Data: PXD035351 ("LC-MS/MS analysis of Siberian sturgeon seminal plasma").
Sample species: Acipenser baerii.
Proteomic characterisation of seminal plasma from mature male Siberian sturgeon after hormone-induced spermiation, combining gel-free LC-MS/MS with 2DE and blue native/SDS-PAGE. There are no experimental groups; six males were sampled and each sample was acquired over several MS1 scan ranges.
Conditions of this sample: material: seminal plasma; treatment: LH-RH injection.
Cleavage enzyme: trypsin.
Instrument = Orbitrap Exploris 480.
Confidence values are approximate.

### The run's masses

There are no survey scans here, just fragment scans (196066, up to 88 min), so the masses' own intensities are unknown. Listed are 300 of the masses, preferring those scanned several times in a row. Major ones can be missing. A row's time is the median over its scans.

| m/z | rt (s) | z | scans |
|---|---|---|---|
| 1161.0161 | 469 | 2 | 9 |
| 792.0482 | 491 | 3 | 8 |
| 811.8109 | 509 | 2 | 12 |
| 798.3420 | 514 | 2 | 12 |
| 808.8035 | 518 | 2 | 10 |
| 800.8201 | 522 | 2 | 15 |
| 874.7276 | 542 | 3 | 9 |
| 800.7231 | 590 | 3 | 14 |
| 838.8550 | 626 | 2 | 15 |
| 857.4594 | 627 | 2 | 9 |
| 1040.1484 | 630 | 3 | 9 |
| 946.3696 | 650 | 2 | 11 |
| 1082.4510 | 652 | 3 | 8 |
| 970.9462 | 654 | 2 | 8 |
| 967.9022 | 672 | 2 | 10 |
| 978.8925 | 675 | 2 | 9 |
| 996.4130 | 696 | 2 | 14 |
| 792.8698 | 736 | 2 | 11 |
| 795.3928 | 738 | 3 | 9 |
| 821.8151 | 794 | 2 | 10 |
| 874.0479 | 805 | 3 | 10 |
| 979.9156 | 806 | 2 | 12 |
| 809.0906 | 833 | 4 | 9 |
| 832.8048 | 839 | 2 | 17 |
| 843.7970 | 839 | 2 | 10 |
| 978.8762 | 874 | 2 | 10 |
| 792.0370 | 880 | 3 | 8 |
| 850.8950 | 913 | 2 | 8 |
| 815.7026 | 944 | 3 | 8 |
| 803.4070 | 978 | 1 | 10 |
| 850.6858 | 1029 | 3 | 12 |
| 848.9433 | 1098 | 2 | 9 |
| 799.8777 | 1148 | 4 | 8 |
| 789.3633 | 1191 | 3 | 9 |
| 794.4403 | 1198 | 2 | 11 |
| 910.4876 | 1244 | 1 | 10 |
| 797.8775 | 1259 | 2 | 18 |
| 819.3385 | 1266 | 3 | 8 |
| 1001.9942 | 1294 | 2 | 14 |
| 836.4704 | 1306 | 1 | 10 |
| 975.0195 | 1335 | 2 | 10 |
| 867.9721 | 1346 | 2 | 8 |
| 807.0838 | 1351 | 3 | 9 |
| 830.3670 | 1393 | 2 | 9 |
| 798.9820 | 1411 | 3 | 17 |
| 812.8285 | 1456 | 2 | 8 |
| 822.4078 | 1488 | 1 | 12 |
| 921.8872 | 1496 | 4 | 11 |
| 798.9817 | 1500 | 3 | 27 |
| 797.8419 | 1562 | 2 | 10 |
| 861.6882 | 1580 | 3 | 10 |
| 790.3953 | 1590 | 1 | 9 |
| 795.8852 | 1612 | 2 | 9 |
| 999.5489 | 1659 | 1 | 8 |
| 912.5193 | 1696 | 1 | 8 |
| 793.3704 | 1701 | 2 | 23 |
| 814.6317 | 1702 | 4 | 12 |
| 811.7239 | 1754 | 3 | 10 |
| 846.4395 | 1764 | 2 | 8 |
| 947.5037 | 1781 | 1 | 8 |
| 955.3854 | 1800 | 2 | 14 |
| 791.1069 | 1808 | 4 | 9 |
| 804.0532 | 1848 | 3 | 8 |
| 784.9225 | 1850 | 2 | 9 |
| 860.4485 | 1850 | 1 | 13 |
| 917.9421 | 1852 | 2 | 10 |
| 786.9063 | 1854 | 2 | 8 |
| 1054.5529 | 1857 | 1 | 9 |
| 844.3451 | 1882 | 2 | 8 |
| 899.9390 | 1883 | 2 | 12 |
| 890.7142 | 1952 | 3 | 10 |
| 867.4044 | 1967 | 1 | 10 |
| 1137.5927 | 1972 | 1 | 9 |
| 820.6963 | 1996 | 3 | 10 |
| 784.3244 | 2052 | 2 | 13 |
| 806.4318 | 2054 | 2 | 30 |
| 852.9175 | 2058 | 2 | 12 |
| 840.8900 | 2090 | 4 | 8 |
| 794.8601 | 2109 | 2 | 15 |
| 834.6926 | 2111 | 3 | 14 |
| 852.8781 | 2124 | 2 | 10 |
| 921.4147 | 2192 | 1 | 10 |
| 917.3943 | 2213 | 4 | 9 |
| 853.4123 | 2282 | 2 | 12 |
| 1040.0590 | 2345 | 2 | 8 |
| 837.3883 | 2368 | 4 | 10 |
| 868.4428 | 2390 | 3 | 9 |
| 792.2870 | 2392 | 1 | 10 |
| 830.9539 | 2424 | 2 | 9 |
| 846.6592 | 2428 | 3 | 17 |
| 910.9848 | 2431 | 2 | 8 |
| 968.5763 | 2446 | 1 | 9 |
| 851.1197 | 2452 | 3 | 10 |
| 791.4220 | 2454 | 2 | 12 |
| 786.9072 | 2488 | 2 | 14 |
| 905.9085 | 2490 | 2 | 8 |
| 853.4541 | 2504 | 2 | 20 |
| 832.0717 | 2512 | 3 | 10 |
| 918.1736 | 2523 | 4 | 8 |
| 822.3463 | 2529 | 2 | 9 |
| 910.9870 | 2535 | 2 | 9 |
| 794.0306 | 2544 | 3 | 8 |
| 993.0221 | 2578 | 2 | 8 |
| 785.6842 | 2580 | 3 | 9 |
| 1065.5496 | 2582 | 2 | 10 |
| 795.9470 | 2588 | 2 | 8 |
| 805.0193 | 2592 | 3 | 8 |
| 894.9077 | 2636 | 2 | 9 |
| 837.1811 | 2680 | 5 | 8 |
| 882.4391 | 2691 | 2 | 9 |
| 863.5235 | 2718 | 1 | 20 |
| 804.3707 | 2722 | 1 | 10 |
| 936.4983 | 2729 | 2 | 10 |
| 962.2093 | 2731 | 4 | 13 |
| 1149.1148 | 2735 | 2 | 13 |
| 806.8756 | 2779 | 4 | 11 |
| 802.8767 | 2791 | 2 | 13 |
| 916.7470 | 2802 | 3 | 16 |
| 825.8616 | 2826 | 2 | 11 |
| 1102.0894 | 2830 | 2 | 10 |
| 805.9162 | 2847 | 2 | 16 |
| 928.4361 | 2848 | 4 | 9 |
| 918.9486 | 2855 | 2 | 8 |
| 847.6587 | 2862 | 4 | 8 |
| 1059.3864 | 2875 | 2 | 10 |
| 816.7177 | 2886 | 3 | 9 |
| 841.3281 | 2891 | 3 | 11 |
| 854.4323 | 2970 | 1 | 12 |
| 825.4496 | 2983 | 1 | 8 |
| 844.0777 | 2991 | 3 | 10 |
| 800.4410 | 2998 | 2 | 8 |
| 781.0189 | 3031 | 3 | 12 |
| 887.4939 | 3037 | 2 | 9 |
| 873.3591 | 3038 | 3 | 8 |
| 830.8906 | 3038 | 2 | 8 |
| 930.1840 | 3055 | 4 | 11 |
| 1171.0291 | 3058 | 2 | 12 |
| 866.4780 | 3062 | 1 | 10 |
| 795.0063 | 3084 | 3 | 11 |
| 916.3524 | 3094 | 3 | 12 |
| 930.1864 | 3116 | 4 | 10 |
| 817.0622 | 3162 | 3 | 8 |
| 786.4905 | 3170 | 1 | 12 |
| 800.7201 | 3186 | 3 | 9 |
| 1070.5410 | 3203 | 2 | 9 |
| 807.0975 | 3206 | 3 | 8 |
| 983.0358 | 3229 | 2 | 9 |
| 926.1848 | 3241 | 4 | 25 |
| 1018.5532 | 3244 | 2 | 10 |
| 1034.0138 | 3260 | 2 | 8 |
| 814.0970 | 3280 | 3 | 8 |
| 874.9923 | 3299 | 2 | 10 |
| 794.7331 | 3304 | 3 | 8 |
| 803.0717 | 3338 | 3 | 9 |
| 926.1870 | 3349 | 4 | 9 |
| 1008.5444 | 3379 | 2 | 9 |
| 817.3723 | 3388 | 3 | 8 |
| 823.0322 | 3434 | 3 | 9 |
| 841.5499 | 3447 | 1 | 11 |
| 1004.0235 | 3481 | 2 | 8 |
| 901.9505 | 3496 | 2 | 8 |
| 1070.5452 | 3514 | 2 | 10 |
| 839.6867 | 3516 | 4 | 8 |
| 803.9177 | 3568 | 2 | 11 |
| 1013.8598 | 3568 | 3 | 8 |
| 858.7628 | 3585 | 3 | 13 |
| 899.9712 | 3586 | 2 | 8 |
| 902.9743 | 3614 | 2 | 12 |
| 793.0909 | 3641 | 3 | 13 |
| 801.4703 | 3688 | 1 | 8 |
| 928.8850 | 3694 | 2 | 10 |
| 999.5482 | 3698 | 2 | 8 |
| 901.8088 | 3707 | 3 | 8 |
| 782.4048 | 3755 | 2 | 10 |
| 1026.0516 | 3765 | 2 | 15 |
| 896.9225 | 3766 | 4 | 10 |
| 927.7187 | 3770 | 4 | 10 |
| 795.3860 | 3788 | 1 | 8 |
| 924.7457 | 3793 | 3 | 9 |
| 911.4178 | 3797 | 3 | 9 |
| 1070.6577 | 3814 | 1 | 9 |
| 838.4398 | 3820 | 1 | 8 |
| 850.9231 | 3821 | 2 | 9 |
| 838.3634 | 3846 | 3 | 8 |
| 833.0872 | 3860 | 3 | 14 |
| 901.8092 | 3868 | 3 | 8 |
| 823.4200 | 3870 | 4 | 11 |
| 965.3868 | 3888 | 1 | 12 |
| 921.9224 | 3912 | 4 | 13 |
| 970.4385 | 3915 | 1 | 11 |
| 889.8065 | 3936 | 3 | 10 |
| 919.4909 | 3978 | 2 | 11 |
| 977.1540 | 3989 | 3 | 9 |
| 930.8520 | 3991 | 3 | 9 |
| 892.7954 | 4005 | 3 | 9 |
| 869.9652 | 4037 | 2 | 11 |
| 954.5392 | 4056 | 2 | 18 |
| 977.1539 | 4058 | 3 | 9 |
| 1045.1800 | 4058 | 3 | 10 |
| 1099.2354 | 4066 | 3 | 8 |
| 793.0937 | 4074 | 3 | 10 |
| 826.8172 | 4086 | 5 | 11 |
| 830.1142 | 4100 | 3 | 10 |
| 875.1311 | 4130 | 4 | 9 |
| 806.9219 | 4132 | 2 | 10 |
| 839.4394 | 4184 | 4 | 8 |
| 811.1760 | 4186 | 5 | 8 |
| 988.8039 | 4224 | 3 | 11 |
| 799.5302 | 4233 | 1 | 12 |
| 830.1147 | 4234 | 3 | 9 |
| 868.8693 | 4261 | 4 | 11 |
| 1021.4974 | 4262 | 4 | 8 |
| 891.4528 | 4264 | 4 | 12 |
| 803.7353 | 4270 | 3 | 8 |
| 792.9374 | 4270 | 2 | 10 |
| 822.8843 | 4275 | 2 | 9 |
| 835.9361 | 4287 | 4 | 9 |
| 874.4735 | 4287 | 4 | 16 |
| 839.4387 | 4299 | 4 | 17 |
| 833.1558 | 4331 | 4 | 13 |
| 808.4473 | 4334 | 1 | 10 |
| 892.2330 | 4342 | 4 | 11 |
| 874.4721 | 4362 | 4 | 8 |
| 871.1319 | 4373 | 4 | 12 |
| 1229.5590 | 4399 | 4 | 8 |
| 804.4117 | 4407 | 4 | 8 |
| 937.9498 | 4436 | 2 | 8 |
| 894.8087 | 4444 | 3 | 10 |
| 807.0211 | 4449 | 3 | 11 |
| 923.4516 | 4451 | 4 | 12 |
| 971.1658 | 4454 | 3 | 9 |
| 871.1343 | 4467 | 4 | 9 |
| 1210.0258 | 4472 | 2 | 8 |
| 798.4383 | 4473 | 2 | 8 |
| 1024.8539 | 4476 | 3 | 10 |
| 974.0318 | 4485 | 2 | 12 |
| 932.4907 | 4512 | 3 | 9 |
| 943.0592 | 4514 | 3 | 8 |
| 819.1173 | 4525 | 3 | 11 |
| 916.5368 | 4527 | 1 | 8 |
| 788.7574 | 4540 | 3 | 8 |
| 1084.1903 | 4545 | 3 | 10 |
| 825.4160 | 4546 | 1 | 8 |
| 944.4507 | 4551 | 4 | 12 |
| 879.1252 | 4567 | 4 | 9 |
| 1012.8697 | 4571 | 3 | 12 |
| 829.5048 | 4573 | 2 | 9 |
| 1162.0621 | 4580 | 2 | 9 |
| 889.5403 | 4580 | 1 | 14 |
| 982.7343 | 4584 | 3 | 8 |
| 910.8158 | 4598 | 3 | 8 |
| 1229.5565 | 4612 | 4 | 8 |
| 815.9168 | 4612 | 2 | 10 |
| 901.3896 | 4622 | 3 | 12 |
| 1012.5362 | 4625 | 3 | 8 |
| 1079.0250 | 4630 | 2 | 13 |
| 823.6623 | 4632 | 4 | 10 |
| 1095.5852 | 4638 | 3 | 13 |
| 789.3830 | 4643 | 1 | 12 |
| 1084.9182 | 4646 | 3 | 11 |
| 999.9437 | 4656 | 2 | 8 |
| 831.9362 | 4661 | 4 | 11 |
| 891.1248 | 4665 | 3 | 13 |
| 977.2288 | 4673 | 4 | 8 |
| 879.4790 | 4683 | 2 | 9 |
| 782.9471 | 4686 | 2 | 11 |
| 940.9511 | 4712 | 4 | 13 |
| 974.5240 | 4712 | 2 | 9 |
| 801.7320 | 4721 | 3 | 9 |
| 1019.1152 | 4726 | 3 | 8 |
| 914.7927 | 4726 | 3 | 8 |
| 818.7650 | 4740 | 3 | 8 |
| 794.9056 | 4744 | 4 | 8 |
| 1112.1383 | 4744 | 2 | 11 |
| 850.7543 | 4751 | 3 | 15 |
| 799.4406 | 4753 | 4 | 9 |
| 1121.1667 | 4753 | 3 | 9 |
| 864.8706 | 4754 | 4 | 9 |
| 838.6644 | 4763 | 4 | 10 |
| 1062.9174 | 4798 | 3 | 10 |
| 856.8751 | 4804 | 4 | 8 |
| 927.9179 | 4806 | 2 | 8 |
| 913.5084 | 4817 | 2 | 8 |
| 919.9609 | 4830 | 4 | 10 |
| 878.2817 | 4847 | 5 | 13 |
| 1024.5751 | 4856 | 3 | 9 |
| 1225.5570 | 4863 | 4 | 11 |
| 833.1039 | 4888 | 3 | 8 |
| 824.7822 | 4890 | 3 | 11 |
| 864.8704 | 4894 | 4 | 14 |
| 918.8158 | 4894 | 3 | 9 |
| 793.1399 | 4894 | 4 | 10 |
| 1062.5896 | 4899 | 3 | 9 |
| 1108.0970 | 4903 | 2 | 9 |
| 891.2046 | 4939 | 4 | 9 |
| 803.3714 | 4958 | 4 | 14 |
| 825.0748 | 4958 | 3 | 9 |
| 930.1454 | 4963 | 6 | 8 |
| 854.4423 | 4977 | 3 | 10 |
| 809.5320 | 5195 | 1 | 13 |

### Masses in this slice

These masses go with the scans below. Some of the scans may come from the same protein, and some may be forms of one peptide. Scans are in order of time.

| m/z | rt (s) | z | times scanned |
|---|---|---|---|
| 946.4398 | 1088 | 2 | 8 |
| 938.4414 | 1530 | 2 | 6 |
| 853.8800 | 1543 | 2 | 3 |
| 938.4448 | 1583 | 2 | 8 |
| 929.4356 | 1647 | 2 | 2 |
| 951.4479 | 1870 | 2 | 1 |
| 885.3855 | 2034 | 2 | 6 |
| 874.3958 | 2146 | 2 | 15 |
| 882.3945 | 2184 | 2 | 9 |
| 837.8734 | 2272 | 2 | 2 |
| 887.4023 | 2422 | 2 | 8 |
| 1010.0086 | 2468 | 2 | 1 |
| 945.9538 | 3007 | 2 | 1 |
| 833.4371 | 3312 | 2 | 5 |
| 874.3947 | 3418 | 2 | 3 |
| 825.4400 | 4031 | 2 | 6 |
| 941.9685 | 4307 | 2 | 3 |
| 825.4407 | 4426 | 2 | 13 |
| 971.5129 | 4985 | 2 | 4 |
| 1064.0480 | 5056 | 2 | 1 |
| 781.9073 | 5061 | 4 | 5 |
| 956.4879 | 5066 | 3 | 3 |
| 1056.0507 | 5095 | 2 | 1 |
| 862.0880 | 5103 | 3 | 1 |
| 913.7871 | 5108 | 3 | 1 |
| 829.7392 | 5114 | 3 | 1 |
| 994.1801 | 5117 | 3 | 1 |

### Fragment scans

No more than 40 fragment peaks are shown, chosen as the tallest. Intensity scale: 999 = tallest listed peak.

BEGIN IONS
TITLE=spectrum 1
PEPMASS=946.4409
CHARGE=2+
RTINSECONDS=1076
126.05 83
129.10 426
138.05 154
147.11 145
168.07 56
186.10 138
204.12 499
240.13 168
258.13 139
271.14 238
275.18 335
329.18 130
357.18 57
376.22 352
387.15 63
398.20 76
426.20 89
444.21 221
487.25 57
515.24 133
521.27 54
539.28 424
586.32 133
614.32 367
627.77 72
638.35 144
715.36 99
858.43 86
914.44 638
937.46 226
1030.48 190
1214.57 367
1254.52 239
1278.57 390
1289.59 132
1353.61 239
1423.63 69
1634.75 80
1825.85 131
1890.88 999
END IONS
Matched peaks: {"147.11": "y1", "275.18": "y3", "376.22": "y4", "539.28": "y5", "638.35": "y6", "858.43": "y8", "1030.48": "y10", "1278.57": "y12", "1634.75": "y16", "329.18": "b3", "444.21": "b4", "515.24": "b5", "614.32": "b6", "715.36": "b7", "1254.52": "b12", "627.77": "b12++", "1353.61": "b13", "129.10": "y1-H2O", "521.27": "y5-H2O", "1214.57": "y12-CH4SO", "240.13": "b2-H2O", "426.20": "b4-H2O", "1289.59": "b13-CH4SO", "487.25": "a5", "586.32": "a6", "914.44": "parent-CH4SO++", "357.18": "int ADAV", "387.15": "int EADA"}
Potential peptides:
1. KEADAVTM(+15.99)DGGYVYTAGK (99%)

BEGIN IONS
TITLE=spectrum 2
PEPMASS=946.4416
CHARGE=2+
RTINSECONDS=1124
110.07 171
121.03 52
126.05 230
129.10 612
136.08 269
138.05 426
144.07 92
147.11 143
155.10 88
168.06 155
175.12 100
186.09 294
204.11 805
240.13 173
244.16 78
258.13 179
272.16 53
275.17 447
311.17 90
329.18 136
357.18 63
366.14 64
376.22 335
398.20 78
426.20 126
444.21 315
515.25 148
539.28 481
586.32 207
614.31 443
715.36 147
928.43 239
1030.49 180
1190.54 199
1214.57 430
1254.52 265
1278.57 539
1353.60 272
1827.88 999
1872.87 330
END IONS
The same precursor as scan 1. Shared peaks include that scan's b12, b13, y1, y3, y4, y5, y10 and y12.
Matched peaks: {"147.11": "y1", "275.17": "y3", "376.22": "y4", "539.28": "y5", "1030.49": "y10", "1278.57": "y12", "329.18": "b3", "444.21": "b4", "515.25": "b5", "614.31": "b6", "715.36": "b7", "1254.52": "b12", "1353.60": "b13", "129.10": "y1-H2O", "1214.57": "y12-CH4SO", "240.13": "b2-H2O", "311.17": "b3-H2O", "426.20": "b4-H2O", "586.32": "a6", "272.16": "int AVT", "357.18": "int ADAV", "136.08": "Imm-Y"}
Potential peptides:
1. KEADAVTM(+15.99)DGGYVYTAGK (99%)

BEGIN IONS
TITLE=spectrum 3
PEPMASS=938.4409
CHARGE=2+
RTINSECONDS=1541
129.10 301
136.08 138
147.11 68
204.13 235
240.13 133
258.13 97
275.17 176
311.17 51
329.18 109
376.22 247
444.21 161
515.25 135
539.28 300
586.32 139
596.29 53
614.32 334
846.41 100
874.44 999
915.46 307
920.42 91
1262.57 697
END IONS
Against scan 1, the neutral mass is about 16.00 Da lighter. The peaks in common include scan 1's b3, b4, b5, b6, y1, y3, y4 and y5. Shifted by that mass: that scan's y12 to 1262.57.
Matched peaks: {"147.11": "y1", "204.13": "y2", "275.17": "y3", "376.22": "y4", "539.28": "y5", "915.46": "y9", "1262.57": "y12", "329.18": "b3", "444.21": "b4", "515.25": "b5", "614.32": "b6", "846.41": "b8", "129.10": "y1-H2O", "240.13": "b2-H2O", "311.17": "b3-H2O", "586.32": "a6", "136.08": "Imm-Y"}
Potential peptides:
1. KEADAVTMDGGYVYTAGK (99%)

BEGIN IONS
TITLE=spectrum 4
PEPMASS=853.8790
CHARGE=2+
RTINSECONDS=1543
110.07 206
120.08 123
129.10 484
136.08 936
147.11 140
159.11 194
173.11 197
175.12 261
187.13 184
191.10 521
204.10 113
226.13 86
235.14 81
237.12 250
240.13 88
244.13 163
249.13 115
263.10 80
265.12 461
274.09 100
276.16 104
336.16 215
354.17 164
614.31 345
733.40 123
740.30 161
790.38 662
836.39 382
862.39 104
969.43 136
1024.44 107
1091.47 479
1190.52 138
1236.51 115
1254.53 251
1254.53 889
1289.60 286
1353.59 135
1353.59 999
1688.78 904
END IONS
Against scan 1, this peptide measures about 185.12 Da lighter. The peaks in common include that scan's b6, b12 and b13. Shifted by that mass: that scan's y4 to 191.10 (y2 here), y5 to 354.17 (y3 here).
Matched peaks: {"191.10": "y2", "354.17": "y3", "614.31": "b6", "862.39": "b8", "1091.47": "b11", "1254.53": "b12", "1353.59": "b13", "336.16": "y3-H2O", "240.13": "b2-H2O", "1236.51": "b12-H2O", "1289.60": "b13-CH4SO", "237.12": "int YT-CO", "265.12": "int YT", "136.08": "Imm-Y"}
Potential peptides:
1. KEADAVTM(+15.99)DGGYVYTA (90%)

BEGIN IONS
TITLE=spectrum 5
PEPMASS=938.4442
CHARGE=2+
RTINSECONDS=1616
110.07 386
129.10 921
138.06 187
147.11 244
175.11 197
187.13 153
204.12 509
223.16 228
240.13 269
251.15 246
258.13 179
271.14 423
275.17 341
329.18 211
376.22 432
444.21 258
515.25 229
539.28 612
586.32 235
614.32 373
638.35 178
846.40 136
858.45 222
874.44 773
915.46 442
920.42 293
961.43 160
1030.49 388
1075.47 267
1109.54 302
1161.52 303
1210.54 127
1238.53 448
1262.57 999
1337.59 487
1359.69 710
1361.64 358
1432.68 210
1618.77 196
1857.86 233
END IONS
The same precursor as scan 3. Shared peaks include scan 3's b6, b8, y1, y3, y4, y5, y9 and y12.
Matched peaks: {"147.11": "y1", "275.17": "y3", "376.22": "y4", "539.28": "y5", "638.35": "y6", "858.45": "y8", "915.46": "y9", "1030.49": "y10", "1161.52": "y11", "1262.57": "y12", "1361.64": "y13", "1432.68": "y14", "329.18": "b3", "444.21": "b4", "515.25": "b5", "614.32": "b6", "846.40": "b8", "961.43": "b9", "1075.47": "b11", "1238.53": "b12", "129.10": "y1-H2O", "240.13": "b2-H2O", "586.32": "a6", "1210.54": "a12"}
Potential peptides:
1. KEADAVTMDGGYVYTAGK (99%)

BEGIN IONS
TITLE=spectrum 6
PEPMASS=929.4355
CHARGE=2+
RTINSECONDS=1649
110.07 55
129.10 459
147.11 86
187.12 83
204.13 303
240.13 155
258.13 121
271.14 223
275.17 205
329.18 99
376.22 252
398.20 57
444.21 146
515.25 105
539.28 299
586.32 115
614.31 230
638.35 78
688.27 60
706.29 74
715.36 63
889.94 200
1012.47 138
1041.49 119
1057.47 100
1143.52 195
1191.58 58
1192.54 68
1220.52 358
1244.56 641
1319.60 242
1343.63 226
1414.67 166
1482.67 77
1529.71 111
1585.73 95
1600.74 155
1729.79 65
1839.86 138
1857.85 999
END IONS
Relative to scan 3, this peptide measures about 18.01 Da lighter. Recurring here: that scan's b3, b4, b5, b6, y1, y3, y4 and y5. Moved by the same mass: that scan's y12 to 1244.56.
Matched peaks: {"147.11": "y1", "275.17": "y3", "376.22": "y4", "539.28": "y5", "638.35": "y6", "1012.47": "y10", "1143.52": "y11", "1244.56": "y12", "1343.63": "y13", "1414.67": "y14", "1529.71": "y15", "1600.74": "y16", "1729.79": "y17", "329.18": "b3", "444.21": "b4", "515.25": "b5", "614.31": "b6", "715.36": "b7", "1057.47": "b11", "1220.52": "b12", "1319.60": "b13", "1482.67": "b14", "129.10": "y1-H2O", "240.13": "b2-H2O", "586.32": "a6", "1192.54": "a12"}
Potential peptides:
1. KEADAVTMD(-18.01)GGYVYTAGK (85%)

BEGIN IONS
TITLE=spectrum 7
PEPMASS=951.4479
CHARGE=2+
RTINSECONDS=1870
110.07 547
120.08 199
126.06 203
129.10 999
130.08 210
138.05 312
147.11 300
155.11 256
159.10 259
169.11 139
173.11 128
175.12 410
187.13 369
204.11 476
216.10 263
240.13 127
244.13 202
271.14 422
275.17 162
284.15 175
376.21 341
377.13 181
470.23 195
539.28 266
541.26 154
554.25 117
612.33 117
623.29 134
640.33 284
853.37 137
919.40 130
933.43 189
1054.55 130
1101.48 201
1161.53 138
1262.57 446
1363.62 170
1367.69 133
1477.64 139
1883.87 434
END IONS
Matched peaks: none made
Potential peptides: no confident match

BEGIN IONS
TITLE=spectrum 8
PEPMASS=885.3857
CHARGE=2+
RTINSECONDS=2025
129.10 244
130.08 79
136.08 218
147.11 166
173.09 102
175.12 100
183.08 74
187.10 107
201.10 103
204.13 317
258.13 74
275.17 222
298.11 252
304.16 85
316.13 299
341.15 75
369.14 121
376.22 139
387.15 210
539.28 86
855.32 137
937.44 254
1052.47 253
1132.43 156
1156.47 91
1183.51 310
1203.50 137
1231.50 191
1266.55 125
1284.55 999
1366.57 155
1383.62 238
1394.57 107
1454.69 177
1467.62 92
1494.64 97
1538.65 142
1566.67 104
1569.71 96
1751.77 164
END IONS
Relative to scan 3, this peptide measures about 106.11 Da lighter. Recurring here: that scan's y1, y2, y3, y4 and y5.
Matched peaks: {"147.11": "y1", "204.13": "y2", "275.17": "y3", "376.22": "y4", "539.28": "y5", "1052.47": "y10", "1183.51": "y11", "1284.55": "y12", "1383.62": "y13", "1569.71": "y15", "387.15": "b4", "855.32": "b8", "1132.43": "b11", "1231.50": "b12", "1394.57": "b13", "129.10": "y1-H2O", "1266.55": "y12-H2O", "183.08": "b2-H2O", "298.11": "b3-H2O", "369.14": "b4-H2O", "173.09": "a2", "1203.50": "a12", "1366.57": "a13", "136.08": "Imm-Y"}
Potential peptides:
1. EADAVTMDGGYVYTAGK plus a sodium ion in place of a proton (+21.982 Da), site not determined (90%)

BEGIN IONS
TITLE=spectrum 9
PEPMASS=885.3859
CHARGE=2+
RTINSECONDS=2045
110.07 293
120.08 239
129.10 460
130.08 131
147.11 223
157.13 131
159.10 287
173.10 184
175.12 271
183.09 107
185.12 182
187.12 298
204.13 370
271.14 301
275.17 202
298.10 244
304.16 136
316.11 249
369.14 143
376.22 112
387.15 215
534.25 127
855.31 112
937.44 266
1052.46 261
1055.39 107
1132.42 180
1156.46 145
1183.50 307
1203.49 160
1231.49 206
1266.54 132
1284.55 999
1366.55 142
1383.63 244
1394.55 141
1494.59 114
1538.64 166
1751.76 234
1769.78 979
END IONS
The same precursor as scan 8 and at about the same time. Recurring here: that scan's b13, y1, y3, y4, y10, y11, y12 and y13.
Matched peaks: {"147.11": "y1", "275.17": "y3", "376.22": "y4", "1052.46": "y10", "1183.50": "y11", "1284.55": "y12", "1383.63": "y13", "316.11": "b3", "387.15": "b4", "855.31": "b8", "1132.42": "b11", "1231.49": "b12", "1394.55": "b13", "1266.54": "y12-H2O", "298.10": "b3-H2O", "369.14": "b4-H2O", "1203.49": "a12"}
Potential peptides:
1. EADAVTMDGGYVYTAGK and a sodium ion in place of a proton (+21.982 Da), position not fixed by the fragments (90%)

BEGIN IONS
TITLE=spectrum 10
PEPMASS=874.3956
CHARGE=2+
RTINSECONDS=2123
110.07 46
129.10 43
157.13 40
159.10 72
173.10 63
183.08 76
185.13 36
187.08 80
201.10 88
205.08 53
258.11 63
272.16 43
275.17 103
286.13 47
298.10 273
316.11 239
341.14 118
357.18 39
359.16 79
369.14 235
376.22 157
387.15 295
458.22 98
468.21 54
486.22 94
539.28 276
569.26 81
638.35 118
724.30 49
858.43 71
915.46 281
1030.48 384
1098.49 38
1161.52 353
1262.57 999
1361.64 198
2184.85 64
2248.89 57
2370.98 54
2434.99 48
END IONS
Compared with scan 8, this peptide measures about 21.98 Da lighter. Shared peaks include scan 8's b4, y3, y4 and y5. Shifted by that mass: scan 8's y10 to 1030.48, y11 to 1161.52, y12 to 1262.57, y13 to 1361.64.
Matched peaks: {"275.17": "y3", "376.22": "y4", "539.28": "y5", "638.35": "y6", "858.43": "y8", "915.46": "y9", "1030.48": "y10", "1161.52": "y11", "1262.57": "y12", "1361.64": "y13", "316.11": "b3", "387.15": "b4", "486.22": "b5", "129.10": "y1-H2O", "183.08": "b2-H2O", "298.10": "b3-H2O", "369.14": "b4-H2O", "468.21": "b5-H2O", "569.26": "b6-H2O", "359.16": "a4", "458.22": "a5", "272.16": "int AVT", "357.18": "int ADAV"}
Potential peptides:
1. EADAVTMDGGYVYTAGK (99%)

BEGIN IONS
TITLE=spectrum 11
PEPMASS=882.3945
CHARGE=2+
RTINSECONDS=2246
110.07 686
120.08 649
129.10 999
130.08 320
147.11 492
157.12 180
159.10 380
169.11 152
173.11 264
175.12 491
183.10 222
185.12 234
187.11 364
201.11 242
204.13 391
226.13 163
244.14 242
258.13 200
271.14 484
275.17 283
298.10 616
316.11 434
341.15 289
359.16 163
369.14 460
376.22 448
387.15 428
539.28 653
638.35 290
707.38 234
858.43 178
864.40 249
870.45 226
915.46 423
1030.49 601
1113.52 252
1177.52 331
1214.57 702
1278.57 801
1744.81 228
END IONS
Against scan 10, this peptide measures about 16.00 Da heavier. The peaks in common include that scan's b4, y3, y4, y5, y6, y8, y9 and y10. Shifted by that mass: that scan's y11 to 1177.52, y12 to 1278.57.
Matched peaks: {"147.11": "y1", "275.17": "y3", "376.22": "y4", "539.28": "y5", "638.35": "y6", "858.43": "y8", "915.46": "y9", "1030.49": "y10", "1177.52": "y11", "1278.57": "y12", "316.11": "b3", "387.15": "b4", "187.11": "y2-NH3", "1113.52": "y11-CH4SO", "1214.57": "y12-CH4SO", "298.10": "b3-H2O", "369.14": "b4-H2O"}
Potential peptides:
1. EADAVTM(+15.99)DGGYVYTAGK (99%)

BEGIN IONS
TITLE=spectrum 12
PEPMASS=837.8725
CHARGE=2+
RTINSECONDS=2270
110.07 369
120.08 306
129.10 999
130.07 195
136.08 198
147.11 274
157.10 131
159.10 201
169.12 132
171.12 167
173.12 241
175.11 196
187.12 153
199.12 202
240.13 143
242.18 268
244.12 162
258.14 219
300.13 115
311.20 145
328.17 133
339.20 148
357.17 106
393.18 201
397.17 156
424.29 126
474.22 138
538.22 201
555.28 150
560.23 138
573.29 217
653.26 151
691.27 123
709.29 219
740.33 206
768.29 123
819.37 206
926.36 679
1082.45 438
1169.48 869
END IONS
Matched peaks: {"653.26": "y5", "768.29": "y6", "926.36": "y8", "1082.45": "y10", "1169.48": "y11", "242.18": "b2", "129.10": "y1-H2O", "258.14": "y2-H2O", "573.29": "b5-H2O"}
Potential peptides:
1. IKC(+45.99)ISGVSADDC(+45.99)IEK via the M+2 peak (90%)

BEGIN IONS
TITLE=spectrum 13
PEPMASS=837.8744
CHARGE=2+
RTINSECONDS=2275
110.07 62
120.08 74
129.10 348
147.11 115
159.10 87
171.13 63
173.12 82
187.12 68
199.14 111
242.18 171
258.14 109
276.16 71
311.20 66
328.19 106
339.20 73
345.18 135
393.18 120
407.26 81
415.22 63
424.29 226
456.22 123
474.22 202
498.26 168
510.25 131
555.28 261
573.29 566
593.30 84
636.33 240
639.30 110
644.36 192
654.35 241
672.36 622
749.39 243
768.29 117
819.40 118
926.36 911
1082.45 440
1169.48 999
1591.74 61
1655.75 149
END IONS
Matched peaks: {"276.16": "y2", "768.29": "y6", "926.36": "y8", "1082.45": "y10", "1169.48": "y11", "242.18": "b2", "393.18": "b3", "593.30": "b5", "749.39": "b7", "129.10": "y1-H2O", "258.14": "y2-H2O"}
Potential peptides:
1. IKC(+47.98)ISGVSADDC(+45.99)IEK (90%)

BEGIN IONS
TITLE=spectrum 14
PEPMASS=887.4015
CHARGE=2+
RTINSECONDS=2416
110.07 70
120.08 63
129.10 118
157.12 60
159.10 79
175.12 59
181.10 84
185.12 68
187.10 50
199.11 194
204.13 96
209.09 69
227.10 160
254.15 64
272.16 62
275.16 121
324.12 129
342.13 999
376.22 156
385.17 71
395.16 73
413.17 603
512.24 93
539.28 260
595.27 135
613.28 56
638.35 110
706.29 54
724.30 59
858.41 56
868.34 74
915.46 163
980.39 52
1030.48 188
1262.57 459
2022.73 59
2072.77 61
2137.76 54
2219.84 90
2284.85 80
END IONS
Against scan 10, the neutral mass is about 26.01 Da heavier. Shared peaks include scan 10's y4, y5, y6, y9, y10 and y12. Shifted by that mass: scan 10's b3 to 342.13, b4 to 413.17, b5 to 512.24.
Matched peaks: {"204.13": "y2", "376.22": "y4", "539.28": "y5", "638.35": "y6", "915.46": "y9", "1030.48": "y10", "1262.57": "y12", "227.10": "b2", "342.13": "b3", "413.17": "b4", "512.24": "b5", "613.28": "b6", "129.10": "y1-H2O", "209.09": "b2-H2O", "324.12": "b3-H2O", "395.16": "b4-H2O", "595.27": "b6-H2O", "199.11": "a2", "385.17": "a4"}
Potential peptides:
1. (+26.02)-EADAVTMDGGYVYTAGK (85%)

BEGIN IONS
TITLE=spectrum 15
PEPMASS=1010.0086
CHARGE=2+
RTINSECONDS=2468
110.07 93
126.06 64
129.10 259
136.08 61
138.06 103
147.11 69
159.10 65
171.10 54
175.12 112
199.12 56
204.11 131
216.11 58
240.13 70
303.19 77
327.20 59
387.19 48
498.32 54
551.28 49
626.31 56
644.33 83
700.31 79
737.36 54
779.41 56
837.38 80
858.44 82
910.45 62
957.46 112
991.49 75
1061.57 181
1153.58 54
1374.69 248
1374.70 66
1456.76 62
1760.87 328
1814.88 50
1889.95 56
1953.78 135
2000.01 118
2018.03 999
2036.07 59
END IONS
Matched peaks: {"147.11": "y1", "551.28": "y5", "737.36": "y6", "1061.57": "y9", "1374.69": "y12", "1760.87": "y16", "1889.95": "y17", "644.33": "b6", "957.46": "b9", "1153.58": "b11", "1814.88": "b16", "240.13": "b2-H2O", "626.31": "b6-H2O", "327.20": "a3", "2018.03": "parent", "387.19": "int PTST"}
Potential peptides:
1. KEPTSTPTDPVKWC(+45.99)VVGK via the M+1 peak (99%)

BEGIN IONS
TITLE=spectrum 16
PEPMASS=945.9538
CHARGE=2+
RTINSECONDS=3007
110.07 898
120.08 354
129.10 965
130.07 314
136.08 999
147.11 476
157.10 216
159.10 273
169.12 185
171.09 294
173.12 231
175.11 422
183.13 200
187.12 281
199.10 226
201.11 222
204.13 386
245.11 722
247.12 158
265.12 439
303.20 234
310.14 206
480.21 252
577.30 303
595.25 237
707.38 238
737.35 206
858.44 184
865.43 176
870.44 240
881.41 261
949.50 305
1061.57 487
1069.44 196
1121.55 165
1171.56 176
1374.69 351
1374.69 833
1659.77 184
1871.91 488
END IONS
Matched peaks: {"204.13": "y2", "303.20": "y3", "737.35": "y6", "865.43": "y7", "1061.57": "y9", "1374.69": "y12", "310.14": "b3-H2O"}
Potential peptides:
1. EPTSTPTDPVKWC(+45.99)VVGK via the M+1 peak (90%)

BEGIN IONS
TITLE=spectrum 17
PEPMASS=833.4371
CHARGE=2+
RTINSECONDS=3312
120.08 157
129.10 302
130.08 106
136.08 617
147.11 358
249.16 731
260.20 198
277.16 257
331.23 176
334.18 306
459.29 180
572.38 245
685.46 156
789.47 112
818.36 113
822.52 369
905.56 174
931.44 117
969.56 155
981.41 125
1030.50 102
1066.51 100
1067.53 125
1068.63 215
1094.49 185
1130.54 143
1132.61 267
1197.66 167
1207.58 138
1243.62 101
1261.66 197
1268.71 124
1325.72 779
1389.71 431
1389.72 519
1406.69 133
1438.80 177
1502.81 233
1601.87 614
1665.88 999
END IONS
Matched peaks: {"147.11": "y1", "260.20": "y2", "331.23": "y3", "459.29": "y4", "572.38": "y5", "685.46": "y6", "822.52": "y7", "969.56": "y8", "1132.61": "y9", "1261.66": "y10", "1389.72": "y12", "1502.81": "y13", "277.16": "b2", "334.18": "b3", "981.41": "b8", "1094.49": "b9", "1207.58": "b10", "1406.69": "b12", "905.56": "y8-CH4SO", "1068.63": "y9-CH4SO", "1197.66": "y10-CH4SO", "1268.71": "y11-CH4SO", "1325.72": "y12-CH4SO", "1438.80": "y13-CH4SO", "1030.50": "b9-CH4SO", "249.16": "a2", "136.08": "Imm-Y"}
Potential peptides:
1. YLGAEYM(+15.99)HIIQALK (99%)

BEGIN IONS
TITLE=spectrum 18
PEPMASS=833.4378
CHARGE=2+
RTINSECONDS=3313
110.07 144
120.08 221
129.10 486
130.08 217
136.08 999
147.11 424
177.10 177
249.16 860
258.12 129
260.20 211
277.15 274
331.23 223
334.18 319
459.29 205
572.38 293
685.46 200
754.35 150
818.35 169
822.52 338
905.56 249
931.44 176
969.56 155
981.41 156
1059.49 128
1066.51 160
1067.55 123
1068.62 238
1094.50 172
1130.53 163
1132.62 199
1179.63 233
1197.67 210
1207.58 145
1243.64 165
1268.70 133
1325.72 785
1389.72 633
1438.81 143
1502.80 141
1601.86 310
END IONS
The same precursor as scan 17 and at about the same time. Shared peaks include scan 17's y4, y5, y6, y7, y8, y9, y12 and y13.
Matched peaks: {"147.11": "y1", "260.20": "y2", "331.23": "y3", "459.29": "y4", "572.38": "y5", "685.46": "y6", "822.52": "y7", "969.56": "y8", "1132.62": "y9", "1389.72": "y12", "1502.80": "y13", "277.15": "b2", "334.18": "b3", "981.41": "b8", "1094.50": "b9", "1207.58": "b10", "130.08": "y1-NH3", "905.56": "y8-CH4SO", "1068.62": "y9-CH4SO", "1197.67": "y10-CH4SO", "1243.64": "y10-H2O", "1268.70": "y11-CH4SO", "1325.72": "y12-CH4SO", "1438.81": "y13-CH4SO", "249.16": "a2", "110.07": "Imm-H", "136.08": "Imm-Y"}
Potential peptides:
1. YLGAEYM(+15.99)HIIQALK (99%)

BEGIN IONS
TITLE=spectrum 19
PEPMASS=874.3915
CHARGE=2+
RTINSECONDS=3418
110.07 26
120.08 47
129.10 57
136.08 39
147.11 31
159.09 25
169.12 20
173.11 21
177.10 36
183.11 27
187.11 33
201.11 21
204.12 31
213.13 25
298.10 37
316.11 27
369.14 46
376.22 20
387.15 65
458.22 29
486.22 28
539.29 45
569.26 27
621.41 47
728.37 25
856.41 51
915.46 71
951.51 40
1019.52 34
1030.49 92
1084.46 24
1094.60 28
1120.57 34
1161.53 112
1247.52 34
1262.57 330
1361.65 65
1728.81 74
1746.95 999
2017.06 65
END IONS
The same precursor as scan 10, but 22 min later. Recurring here: that scan's b5, y4, y5, y9, y10, y11, y12 and y13.
Matched peaks: {"147.11": "y1", "376.22": "y4", "539.29": "y5", "915.46": "y9", "1030.49": "y10", "1161.53": "y11", "1262.57": "y12", "1361.65": "y13", "316.11": "b3", "387.15": "b4", "486.22": "b5", "129.10": "y1-H2O", "187.11": "y2-NH3", "298.10": "b3-H2O", "369.14": "b4-H2O", "569.26": "b6-H2O", "458.22": "a5", "136.08": "Imm-Y"}
Potential peptides:
1. EADAVTMDGGYVYTAGK (99%)

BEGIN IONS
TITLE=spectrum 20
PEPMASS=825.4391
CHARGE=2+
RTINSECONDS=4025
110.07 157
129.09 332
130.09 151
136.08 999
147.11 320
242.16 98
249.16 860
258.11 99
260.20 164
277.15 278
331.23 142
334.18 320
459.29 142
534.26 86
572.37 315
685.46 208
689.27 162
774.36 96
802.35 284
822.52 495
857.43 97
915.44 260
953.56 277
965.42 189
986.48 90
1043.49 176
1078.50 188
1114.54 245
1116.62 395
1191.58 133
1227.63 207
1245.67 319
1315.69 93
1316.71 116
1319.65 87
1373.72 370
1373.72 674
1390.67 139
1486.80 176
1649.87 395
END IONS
Against scan 17, this peptide measures about 16.00 Da lighter. Recurring here: scan 17's b2, b3, y1, y2, y3, y4, y6 and y7. Shifted by that mass: scan 17's b8 to 965.42, b9 to 1078.50, b12 to 1390.67, y8 to 953.56, y9 to 1116.62.
Matched peaks: {"147.11": "y1", "260.20": "y2", "331.23": "y3", "459.29": "y4", "685.46": "y6", "822.52": "y7", "953.56": "y8", "1116.62": "y9", "1245.67": "y10", "1316.71": "y11", "1373.72": "y12", "1486.80": "y13", "277.15": "b2", "334.18": "b3", "534.26": "b5", "965.42": "b8", "1078.50": "b9", "1319.65": "b11", "1390.67": "b12", "130.09": "y1-NH3", "249.16": "a2", "1649.87": "parent", "110.07": "Imm-H", "136.08": "Imm-Y"}
Potential peptides:
1. YLGAEYMHIIQALK (99%)

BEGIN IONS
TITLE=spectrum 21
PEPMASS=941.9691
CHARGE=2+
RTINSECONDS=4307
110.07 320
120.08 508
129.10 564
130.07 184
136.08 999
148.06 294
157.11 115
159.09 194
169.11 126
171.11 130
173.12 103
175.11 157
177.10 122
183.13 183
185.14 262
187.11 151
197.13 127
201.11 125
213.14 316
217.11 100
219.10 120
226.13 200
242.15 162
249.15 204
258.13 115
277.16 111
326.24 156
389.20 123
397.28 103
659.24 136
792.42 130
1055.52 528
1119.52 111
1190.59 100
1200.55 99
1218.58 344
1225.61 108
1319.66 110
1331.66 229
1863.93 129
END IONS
Matched peaks: {"148.06": "y1", "219.10": "y2", "389.20": "y4", "326.24": "b3", "397.28": "b4", "1055.52": "b10", "1218.58": "b11", "1331.66": "b12", "1200.55": "b11-H2O", "242.15": "int LGA", "659.24": "int PDNM(+15.99)NA", "136.08": "Imm-Y"}
Potential peptides:
1. LVLAPDNM(+15.99)NAYLYLGAE (90%)
2. LVLAP(+15.99)DNMNAYLYLGAE (5%)
Same sequence; the site is what is uncertain.

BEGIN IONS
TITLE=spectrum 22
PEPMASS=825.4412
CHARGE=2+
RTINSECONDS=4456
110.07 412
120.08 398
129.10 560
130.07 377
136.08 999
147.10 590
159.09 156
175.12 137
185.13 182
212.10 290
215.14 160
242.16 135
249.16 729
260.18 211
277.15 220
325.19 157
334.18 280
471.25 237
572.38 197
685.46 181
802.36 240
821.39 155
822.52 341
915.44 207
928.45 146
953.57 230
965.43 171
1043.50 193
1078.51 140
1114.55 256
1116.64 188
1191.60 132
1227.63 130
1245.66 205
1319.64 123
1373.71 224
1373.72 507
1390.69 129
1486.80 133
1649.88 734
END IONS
Same precursor as scan 20, but 7 min later. Recurring here: that scan's b12, y6, y7, y8, y9, y10, y12 and y13.
Matched peaks: {"572.38": "y5", "685.46": "y6", "822.52": "y7", "953.57": "y8", "1116.64": "y9", "1245.66": "y10", "1373.72": "y12", "1486.80": "y13", "277.15": "b2", "334.18": "b3", "965.43": "b8", "1078.51": "b9", "1191.60": "b10", "1319.64": "b11", "1390.69": "b12", "249.16": "a2", "1649.88": "parent", "110.07": "Imm-H", "136.08": "Imm-Y"}
Potential peptides:
1. YLGAEYMHIIQALK (99%)

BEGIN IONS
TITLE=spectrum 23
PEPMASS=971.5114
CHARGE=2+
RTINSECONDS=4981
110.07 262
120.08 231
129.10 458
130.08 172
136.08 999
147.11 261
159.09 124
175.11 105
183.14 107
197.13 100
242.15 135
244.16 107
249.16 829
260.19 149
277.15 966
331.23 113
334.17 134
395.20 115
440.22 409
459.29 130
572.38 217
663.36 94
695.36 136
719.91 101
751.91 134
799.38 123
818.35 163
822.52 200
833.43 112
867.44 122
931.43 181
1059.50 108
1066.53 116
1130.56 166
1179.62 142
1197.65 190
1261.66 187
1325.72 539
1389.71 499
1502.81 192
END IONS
Against scan 18, this peptide measures about 276.15 Da heavier. The peaks in common include scan 18's y1, y2, y3, y4, y5, y7, y12 and y13.
Matched peaks: {"147.11": "y1", "260.19": "y2", "331.23": "y3", "459.29": "y4", "572.38": "y5", "822.52": "y7", "1261.66": "y10", "1389.71": "y12", "695.36": "y12++", "1502.81": "y13", "751.91": "y13++", "833.43": "y14++", "277.15": "b2", "440.22": "b3", "1197.65": "y10-CH4SO", "1325.72": "y12-CH4SO", "663.36": "y12-CH4SO++", "719.91": "y13-CH4SO++", "249.16": "a2", "334.17": "int YLG", "110.07": "Imm-H", "136.08": "Imm-Y"}
Potential peptides:
1. YLYLGAEYM(+15.99)HIIQALK (99%)

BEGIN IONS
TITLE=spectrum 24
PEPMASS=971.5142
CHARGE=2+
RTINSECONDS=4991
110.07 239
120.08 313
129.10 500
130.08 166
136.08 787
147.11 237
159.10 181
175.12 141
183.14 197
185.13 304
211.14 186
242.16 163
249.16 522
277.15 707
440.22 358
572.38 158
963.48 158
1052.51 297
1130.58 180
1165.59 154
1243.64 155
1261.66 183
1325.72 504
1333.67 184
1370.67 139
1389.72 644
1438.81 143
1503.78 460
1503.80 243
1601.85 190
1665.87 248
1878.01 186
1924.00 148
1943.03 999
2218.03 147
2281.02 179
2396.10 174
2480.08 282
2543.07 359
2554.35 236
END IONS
Same precursor as scan 23 and at about the same time. The peaks in common include scan 23's b2, b3, y1, y5, y10 and y12.
Matched peaks: {"147.11": "y1", "572.38": "y5", "1261.66": "y10", "1389.72": "y12", "1665.87": "y14", "277.15": "b2", "440.22": "b3", "1370.67": "b11", "1243.64": "y10-H2O", "1325.72": "y12-CH4SO", "1438.81": "y13-CH4SO", "249.16": "a2", "110.07": "Imm-H", "136.08": "Imm-Y"}
Potential peptides:
1. YLYLGAEYM(+15.99)HIIQALK (75%)

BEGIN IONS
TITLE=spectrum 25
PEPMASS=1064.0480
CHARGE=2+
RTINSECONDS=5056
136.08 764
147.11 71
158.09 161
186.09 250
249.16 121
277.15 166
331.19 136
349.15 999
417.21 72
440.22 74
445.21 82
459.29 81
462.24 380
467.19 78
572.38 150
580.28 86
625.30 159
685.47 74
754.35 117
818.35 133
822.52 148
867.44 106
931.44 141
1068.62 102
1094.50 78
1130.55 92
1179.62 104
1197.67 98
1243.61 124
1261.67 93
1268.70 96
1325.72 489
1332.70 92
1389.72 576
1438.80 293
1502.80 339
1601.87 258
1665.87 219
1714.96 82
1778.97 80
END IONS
Relative to scan 23, the neutral mass is about 185.07 Da heavier. Shared peaks include scan 23's y1, y4, y5, y7, y10, y12 and y13. Shifted by that mass: scan 23's b2 to 462.24 (b4 here), b3 to 625.30 (b5 here).
Matched peaks: {"147.11": "y1", "459.29": "y4", "572.38": "y5", "685.47": "y6", "822.52": "y7", "1261.67": "y10", "1332.70": "y11", "1389.72": "y12", "1502.80": "y13", "1665.87": "y14", "1778.97": "y15", "186.09": "b2", "349.15": "b3", "462.24": "b4", "625.30": "b5", "1068.62": "y9-CH4SO", "1197.67": "y10-CH4SO", "1268.70": "y11-CH4SO", "1325.72": "y12-CH4SO", "1438.80": "y13-CH4SO", "1601.87": "y14-CH4SO", "1714.96": "y15-CH4SO", "445.21": "b4-NH3", "158.09": "a2", "249.16": "int YL-CO", "277.15": "int YL", "136.08": "Imm-Y"}
Potential peptides:
1. NAYLYLGAEYM(+15.99)HIIQALK (99%)

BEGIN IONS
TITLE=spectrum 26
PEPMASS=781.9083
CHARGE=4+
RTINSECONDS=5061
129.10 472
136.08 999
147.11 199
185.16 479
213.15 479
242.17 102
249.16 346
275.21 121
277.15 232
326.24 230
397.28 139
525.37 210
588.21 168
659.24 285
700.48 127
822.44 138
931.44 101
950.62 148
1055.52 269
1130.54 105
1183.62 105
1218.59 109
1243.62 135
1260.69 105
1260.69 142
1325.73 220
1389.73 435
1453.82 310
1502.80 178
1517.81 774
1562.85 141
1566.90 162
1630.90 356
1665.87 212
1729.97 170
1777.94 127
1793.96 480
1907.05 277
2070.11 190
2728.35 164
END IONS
Matched peaks: {"147.11": "y1", "275.21": "y2", "700.48": "y6", "950.62": "y8", "1260.69": "y10", "1517.81": "y13", "1630.90": "y14", "1793.96": "y15", "1907.05": "y16", "2070.11": "y17", "2728.35": "y23", "326.24": "b3", "397.28": "b4", "1055.52": "b10", "1218.59": "b11", "1453.82": "y13-CH4SO", "1566.90": "y14-CH4SO", "1729.97": "y15-CH4SO", "249.16": "int YL-CO", "277.15": "int YL", "659.24": "int PDNM(+15.99)NA", "136.08": "Imm-Y"}
Potential peptides:
1. LVLAPDNM(+15.99)NAYLYLGAEYM(+15.99)HIIQALKK (35%)

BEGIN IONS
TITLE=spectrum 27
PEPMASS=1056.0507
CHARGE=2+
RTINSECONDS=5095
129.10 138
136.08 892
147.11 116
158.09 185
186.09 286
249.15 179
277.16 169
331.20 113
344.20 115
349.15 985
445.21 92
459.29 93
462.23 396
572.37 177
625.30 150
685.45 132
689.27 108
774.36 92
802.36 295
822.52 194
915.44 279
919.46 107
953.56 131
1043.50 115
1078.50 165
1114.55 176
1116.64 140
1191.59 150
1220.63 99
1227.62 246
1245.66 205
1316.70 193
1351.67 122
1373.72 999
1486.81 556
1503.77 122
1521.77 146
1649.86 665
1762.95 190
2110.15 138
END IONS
Compared with scan 25, the neutral mass is about 15.99 Da lighter. The peaks in common include scan 25's b2, b3, b4, b5, y1, y4, y5 and y7. Shifted by that mass: scan 25's y10 to 1245.66, y11 to 1316.70, y12 to 1373.72, y13 to 1486.81, y14 to 1649.86.
Matched peaks: {"147.11": "y1", "459.29": "y4", "572.37": "y5", "685.45": "y6", "822.52": "y7", "953.56": "y8", "1116.64": "y9", "1245.66": "y10", "1316.70": "y11", "1373.72": "y12", "1486.81": "y13", "1649.86": "y14", "1762.95": "y15", "186.09": "b2", "349.15": "b3", "462.23": "b4", "625.30": "b5", "445.21": "b4-NH3", "158.09": "a2", "277.16": "int YL", "136.08": "Imm-Y"}
Potential peptides:
1. NAYLYLGAEYMHIIQALK (99%)

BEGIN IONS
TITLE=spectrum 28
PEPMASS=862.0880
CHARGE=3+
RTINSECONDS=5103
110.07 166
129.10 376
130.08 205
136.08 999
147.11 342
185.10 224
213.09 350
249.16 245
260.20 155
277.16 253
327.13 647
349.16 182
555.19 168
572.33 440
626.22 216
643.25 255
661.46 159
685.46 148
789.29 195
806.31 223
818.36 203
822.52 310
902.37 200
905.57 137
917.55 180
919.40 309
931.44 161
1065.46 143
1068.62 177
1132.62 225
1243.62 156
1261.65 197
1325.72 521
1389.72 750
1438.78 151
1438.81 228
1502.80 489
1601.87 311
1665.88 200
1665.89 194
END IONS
Relative to scan 25, this peptide measures about 457.16 Da heavier. Shared peaks include scan 25's y1, y6, y7, y10, y12, y13 and y14. Moved by the same mass: that scan's b2 to 643.25 (b6 here), b3 to 806.31 (b7 here), b4 to 919.40 (b8 here).
Matched peaks: {"147.11": "y1", "260.20": "y2", "685.46": "y6", "822.52": "y7", "1132.62": "y9", "1261.65": "y10", "1389.72": "y12", "1502.80": "y13", "1665.88": "y14", "213.09": "b2", "327.13": "b3", "643.25": "b6", "806.31": "b7", "919.40": "b8", "1068.62": "y9-CH4SO", "1325.72": "y12-CH4SO", "1438.81": "y13-CH4SO", "1601.87": "y14-CH4SO", "555.19": "b5-NH3", "626.22": "b6-NH3", "789.29": "b7-NH3", "902.37": "b8-NH3", "110.07": "Imm-H", "136.08": "Imm-Y"}
Potential peptides:
1. PDNMNAYLYLGAEYM(+15.99)HIIQALK (99%)

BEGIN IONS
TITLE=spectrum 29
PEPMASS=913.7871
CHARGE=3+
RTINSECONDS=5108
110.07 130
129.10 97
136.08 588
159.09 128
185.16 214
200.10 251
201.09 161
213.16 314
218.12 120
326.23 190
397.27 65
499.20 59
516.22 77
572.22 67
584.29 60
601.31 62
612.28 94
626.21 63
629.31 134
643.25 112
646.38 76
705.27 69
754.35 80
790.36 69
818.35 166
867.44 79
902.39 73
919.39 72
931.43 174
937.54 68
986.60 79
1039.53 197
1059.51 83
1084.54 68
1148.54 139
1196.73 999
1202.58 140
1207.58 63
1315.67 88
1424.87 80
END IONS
Matched peaks: {"218.12": "y2", "1148.54": "y10", "1207.58": "y21++", "1039.53": "b10", "1202.58": "b11", "1315.67": "b12", "200.10": "y2-H2O", "201.09": "y2-NH3", "1084.54": "y10-CH4SO", "643.25": "int PDNMNA", "110.07": "Imm-H", "136.08": "Imm-Y"}
Potential peptides:
1. LVLAPDNMNAYLYLGAEYM(+15.99)HIIQA (85%)

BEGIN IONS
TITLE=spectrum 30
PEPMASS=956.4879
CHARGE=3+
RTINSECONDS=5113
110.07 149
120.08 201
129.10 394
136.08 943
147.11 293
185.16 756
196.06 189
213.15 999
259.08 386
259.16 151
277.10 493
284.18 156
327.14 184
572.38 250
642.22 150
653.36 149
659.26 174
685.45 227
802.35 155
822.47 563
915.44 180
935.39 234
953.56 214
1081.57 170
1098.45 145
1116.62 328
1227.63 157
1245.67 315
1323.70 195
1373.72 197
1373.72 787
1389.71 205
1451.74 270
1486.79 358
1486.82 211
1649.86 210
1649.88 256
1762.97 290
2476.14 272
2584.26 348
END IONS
Against scan 25, the neutral mass is about 740.36 Da heavier. Recurring here: that scan's y1, y5 and y6.
Matched peaks: {"147.11": "y1", "572.38": "y5", "685.45": "y6", "953.56": "y8", "1116.62": "y9", "1245.67": "y10", "1373.72": "y12", "1486.82": "y13", "1649.88": "y14", "1762.97": "y15", "2584.26": "y22", "110.07": "Imm-H", "136.08": "Imm-Y"}
Potential peptides:
1. VLAPDNM(+15.99)NAYLYLGAEYMHIIQALK (80%)
2. VLAP(+15.99)DNMNAYLYLGAEYMHIIQALK (5%)
Same sequence; the site is what is uncertain.

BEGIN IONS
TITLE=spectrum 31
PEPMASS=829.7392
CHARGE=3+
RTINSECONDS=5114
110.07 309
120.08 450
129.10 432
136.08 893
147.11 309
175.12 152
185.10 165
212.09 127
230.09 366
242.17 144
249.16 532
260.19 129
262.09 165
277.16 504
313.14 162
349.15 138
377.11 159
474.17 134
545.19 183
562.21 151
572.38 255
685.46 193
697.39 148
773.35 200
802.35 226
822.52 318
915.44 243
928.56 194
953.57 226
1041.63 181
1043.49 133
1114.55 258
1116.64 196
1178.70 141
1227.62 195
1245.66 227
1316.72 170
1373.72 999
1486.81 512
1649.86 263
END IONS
Against scan 28, this peptide measures about 97.05 Da lighter. Recurring here: that scan's y1, y6 and y7.
Matched peaks: {"147.11": "y1", "572.38": "y5", "685.46": "y6", "822.52": "y7", "953.57": "y8", "1116.64": "y9", "1245.66": "y10", "1316.72": "y11", "1373.72": "y12", "1486.81": "y13", "1649.86": "y14", "377.11": "b3", "262.09": "int NM(+15.99)", "349.15": "int NAY", "110.07": "Imm-H", "136.08": "Imm-Y"}
Potential peptides:
1. DNM(+15.99)NAYLYLGAEYMHIIQALK (99%)

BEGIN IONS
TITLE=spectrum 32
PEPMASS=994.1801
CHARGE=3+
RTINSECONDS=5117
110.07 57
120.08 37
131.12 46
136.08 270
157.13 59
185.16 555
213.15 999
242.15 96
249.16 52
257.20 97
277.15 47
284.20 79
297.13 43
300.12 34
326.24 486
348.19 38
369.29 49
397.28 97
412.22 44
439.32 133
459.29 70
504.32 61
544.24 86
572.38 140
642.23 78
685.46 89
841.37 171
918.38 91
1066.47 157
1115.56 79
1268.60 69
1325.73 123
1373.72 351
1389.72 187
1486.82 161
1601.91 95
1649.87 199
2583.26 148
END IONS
Compared with scan 31, this peptide measures about 493.32 Da heavier. The peaks in common include that scan's y5, y6, y12, y13 and y14.
Matched peaks: {"459.29": "y4", "572.38": "y5", "685.46": "y6", "1373.72": "y12", "1486.82": "y13", "1649.87": "y14", "326.24": "b3", "397.28": "b4", "369.29": "a4", "242.15": "int LGA", "284.20": "int VLA", "348.19": "int AYL", "110.07": "Imm-H", "136.08": "Imm-Y"}
Potential peptides:
1. LVLAPDNM(+15.99)NAYLYLGAEYMHIIQALK (80%)
2. LVLAP(+15.99)DNMNAYLYLGAEYMHIIQALK (10%)
Same sequence; the site is what is uncertain.

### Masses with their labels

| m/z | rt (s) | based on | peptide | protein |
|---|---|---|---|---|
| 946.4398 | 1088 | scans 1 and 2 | KEADAVTM(+15.99)DGGYVYTAGK | Transferrin-like domain-containing protein (A0A662YXR3) |
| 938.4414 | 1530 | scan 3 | KEADAVTMDGGYVYTAGK | Transferrin-like domain-containing protein (A0A662YXR3) |
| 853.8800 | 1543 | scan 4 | KEADAVTM(+15.99)DGGYVYTA | Transferrin-like domain-containing protein (A0A662YXR3) |
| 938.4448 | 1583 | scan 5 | KEADAVTMDGGYVYTAGK | Transferrin-like domain-containing protein (A0A662YXR3) |
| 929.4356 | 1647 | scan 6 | KEADAVTMD(-18.01)GGYVYTAGK | Transferrin-like domain-containing protein (A0A662YXR3) |
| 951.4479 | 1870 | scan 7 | unlabelled | - |
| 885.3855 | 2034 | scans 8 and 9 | EADAVTMDGGYVYTAGK with a sodium ion in place of a proton (+21.982 Da) (unlocalised) | Transferrin-like domain-containing protein (A0A662YXR3) |
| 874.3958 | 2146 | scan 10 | EADAVTMDGGYVYTAGK | Transferrin-like domain-containing protein (A0A662YXR3) |
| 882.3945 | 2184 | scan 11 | EADAVTM(+15.99)DGGYVYTAGK | Transferrin-like domain-containing protein (A0A662YXR3) |
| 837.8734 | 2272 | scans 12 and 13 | IKC(+45.99)ISGVSADDC(+45.99)IEK via the M+2 peak | Transferrin-like domain-containing protein (A0A662YXR3) |
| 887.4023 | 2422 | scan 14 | (+26.02)-EADAVTMDGGYVYTAGK | Transferrin-like domain-containing protein (A0A662YXR3) |
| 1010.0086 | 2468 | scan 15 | KEPTSTPTDPVKWC(+45.99)VVGK via the M+1 peak | Transferrin-like domain-containing protein (A0A662YXR3) |
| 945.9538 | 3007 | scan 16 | EPTSTPTDPVKWC(+45.99)VVGK via the M+1 peak | Transferrin-like domain-containing protein (A0A662YXR3) |
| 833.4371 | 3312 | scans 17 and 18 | YLGAEYM(+15.99)HIIQALK | Transferrin-like domain-containing protein (A0A662YXR3) |
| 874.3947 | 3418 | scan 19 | EADAVTMDGGYVYTAGK | Transferrin-like domain-containing protein (A0A662YXR3) |
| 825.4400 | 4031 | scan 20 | YLGAEYMHIIQALK | Transferrin-like domain-containing protein (A0A662YXR3) |
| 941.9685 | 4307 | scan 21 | LVLAPDNM(+15.99)NAYLYLGAE (site uncertain) | Transferrin-like domain-containing protein (A0A662YXR3) |
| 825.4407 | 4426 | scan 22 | YLGAEYMHIIQALK | Transferrin-like domain-containing protein (A0A662YXR3) |
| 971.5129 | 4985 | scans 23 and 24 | YLYLGAEYM(+15.99)HIIQALK | Transferrin-like domain-containing protein (A0A662YXR3) |
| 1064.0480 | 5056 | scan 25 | NAYLYLGAEYM(+15.99)HIIQALK | Transferrin-like domain-containing protein (A0A662YXR3) |
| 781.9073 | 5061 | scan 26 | LVLAPDNM(+15.99)NAYLYLGAEYM(+15.99)HIIQALKK (only a guess) | Transferrin-like domain-containing protein (A0A662YXR3), if the peptide is right |
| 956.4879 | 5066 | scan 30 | VLAPDNM(+15.99)NAYLYLGAEYMHIIQALK (site uncertain) | Transferrin-like domain-containing protein (A0A662YXR3) |
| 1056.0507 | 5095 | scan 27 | NAYLYLGAEYMHIIQALK | Transferrin-like domain-containing protein (A0A662YXR3) |
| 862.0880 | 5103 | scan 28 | PDNMNAYLYLGAEYM(+15.99)HIIQALK | Transferrin-like domain-containing protein (A0A662YXR3) |
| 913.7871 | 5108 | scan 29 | LVLAPDNMNAYLYLGAEYM(+15.99)HIIQA | Transferrin-like domain-containing protein (A0A662YXR3) |
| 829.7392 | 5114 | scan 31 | DNM(+15.99)NAYLYLGAEYMHIIQALK | Transferrin-like domain-containing protein (A0A662YXR3) |
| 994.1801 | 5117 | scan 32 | LVLAPDNM(+15.99)NAYLYLGAEYMHIIQALK (site uncertain) | Transferrin-like domain-containing protein (A0A662YXR3) |

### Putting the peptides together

- Scans 1, 2, 3, 4, 5, 6, 8, 9, 10, 11, 12, 13, 14, 15, 16, 17, 18, 19, 20, 21, 22, 23, 25, 27, 28, 29, 30, 31 and 32: 15 peptides of Transferrin-like domain-containing protein (EOD39_7237, A0A662YXR3, Acipenser ruthenus). These scans cover residues 308-333, 335-352, 376-390 and 394-411 of its 734 residues. Scans 24 and 26 may belong here too.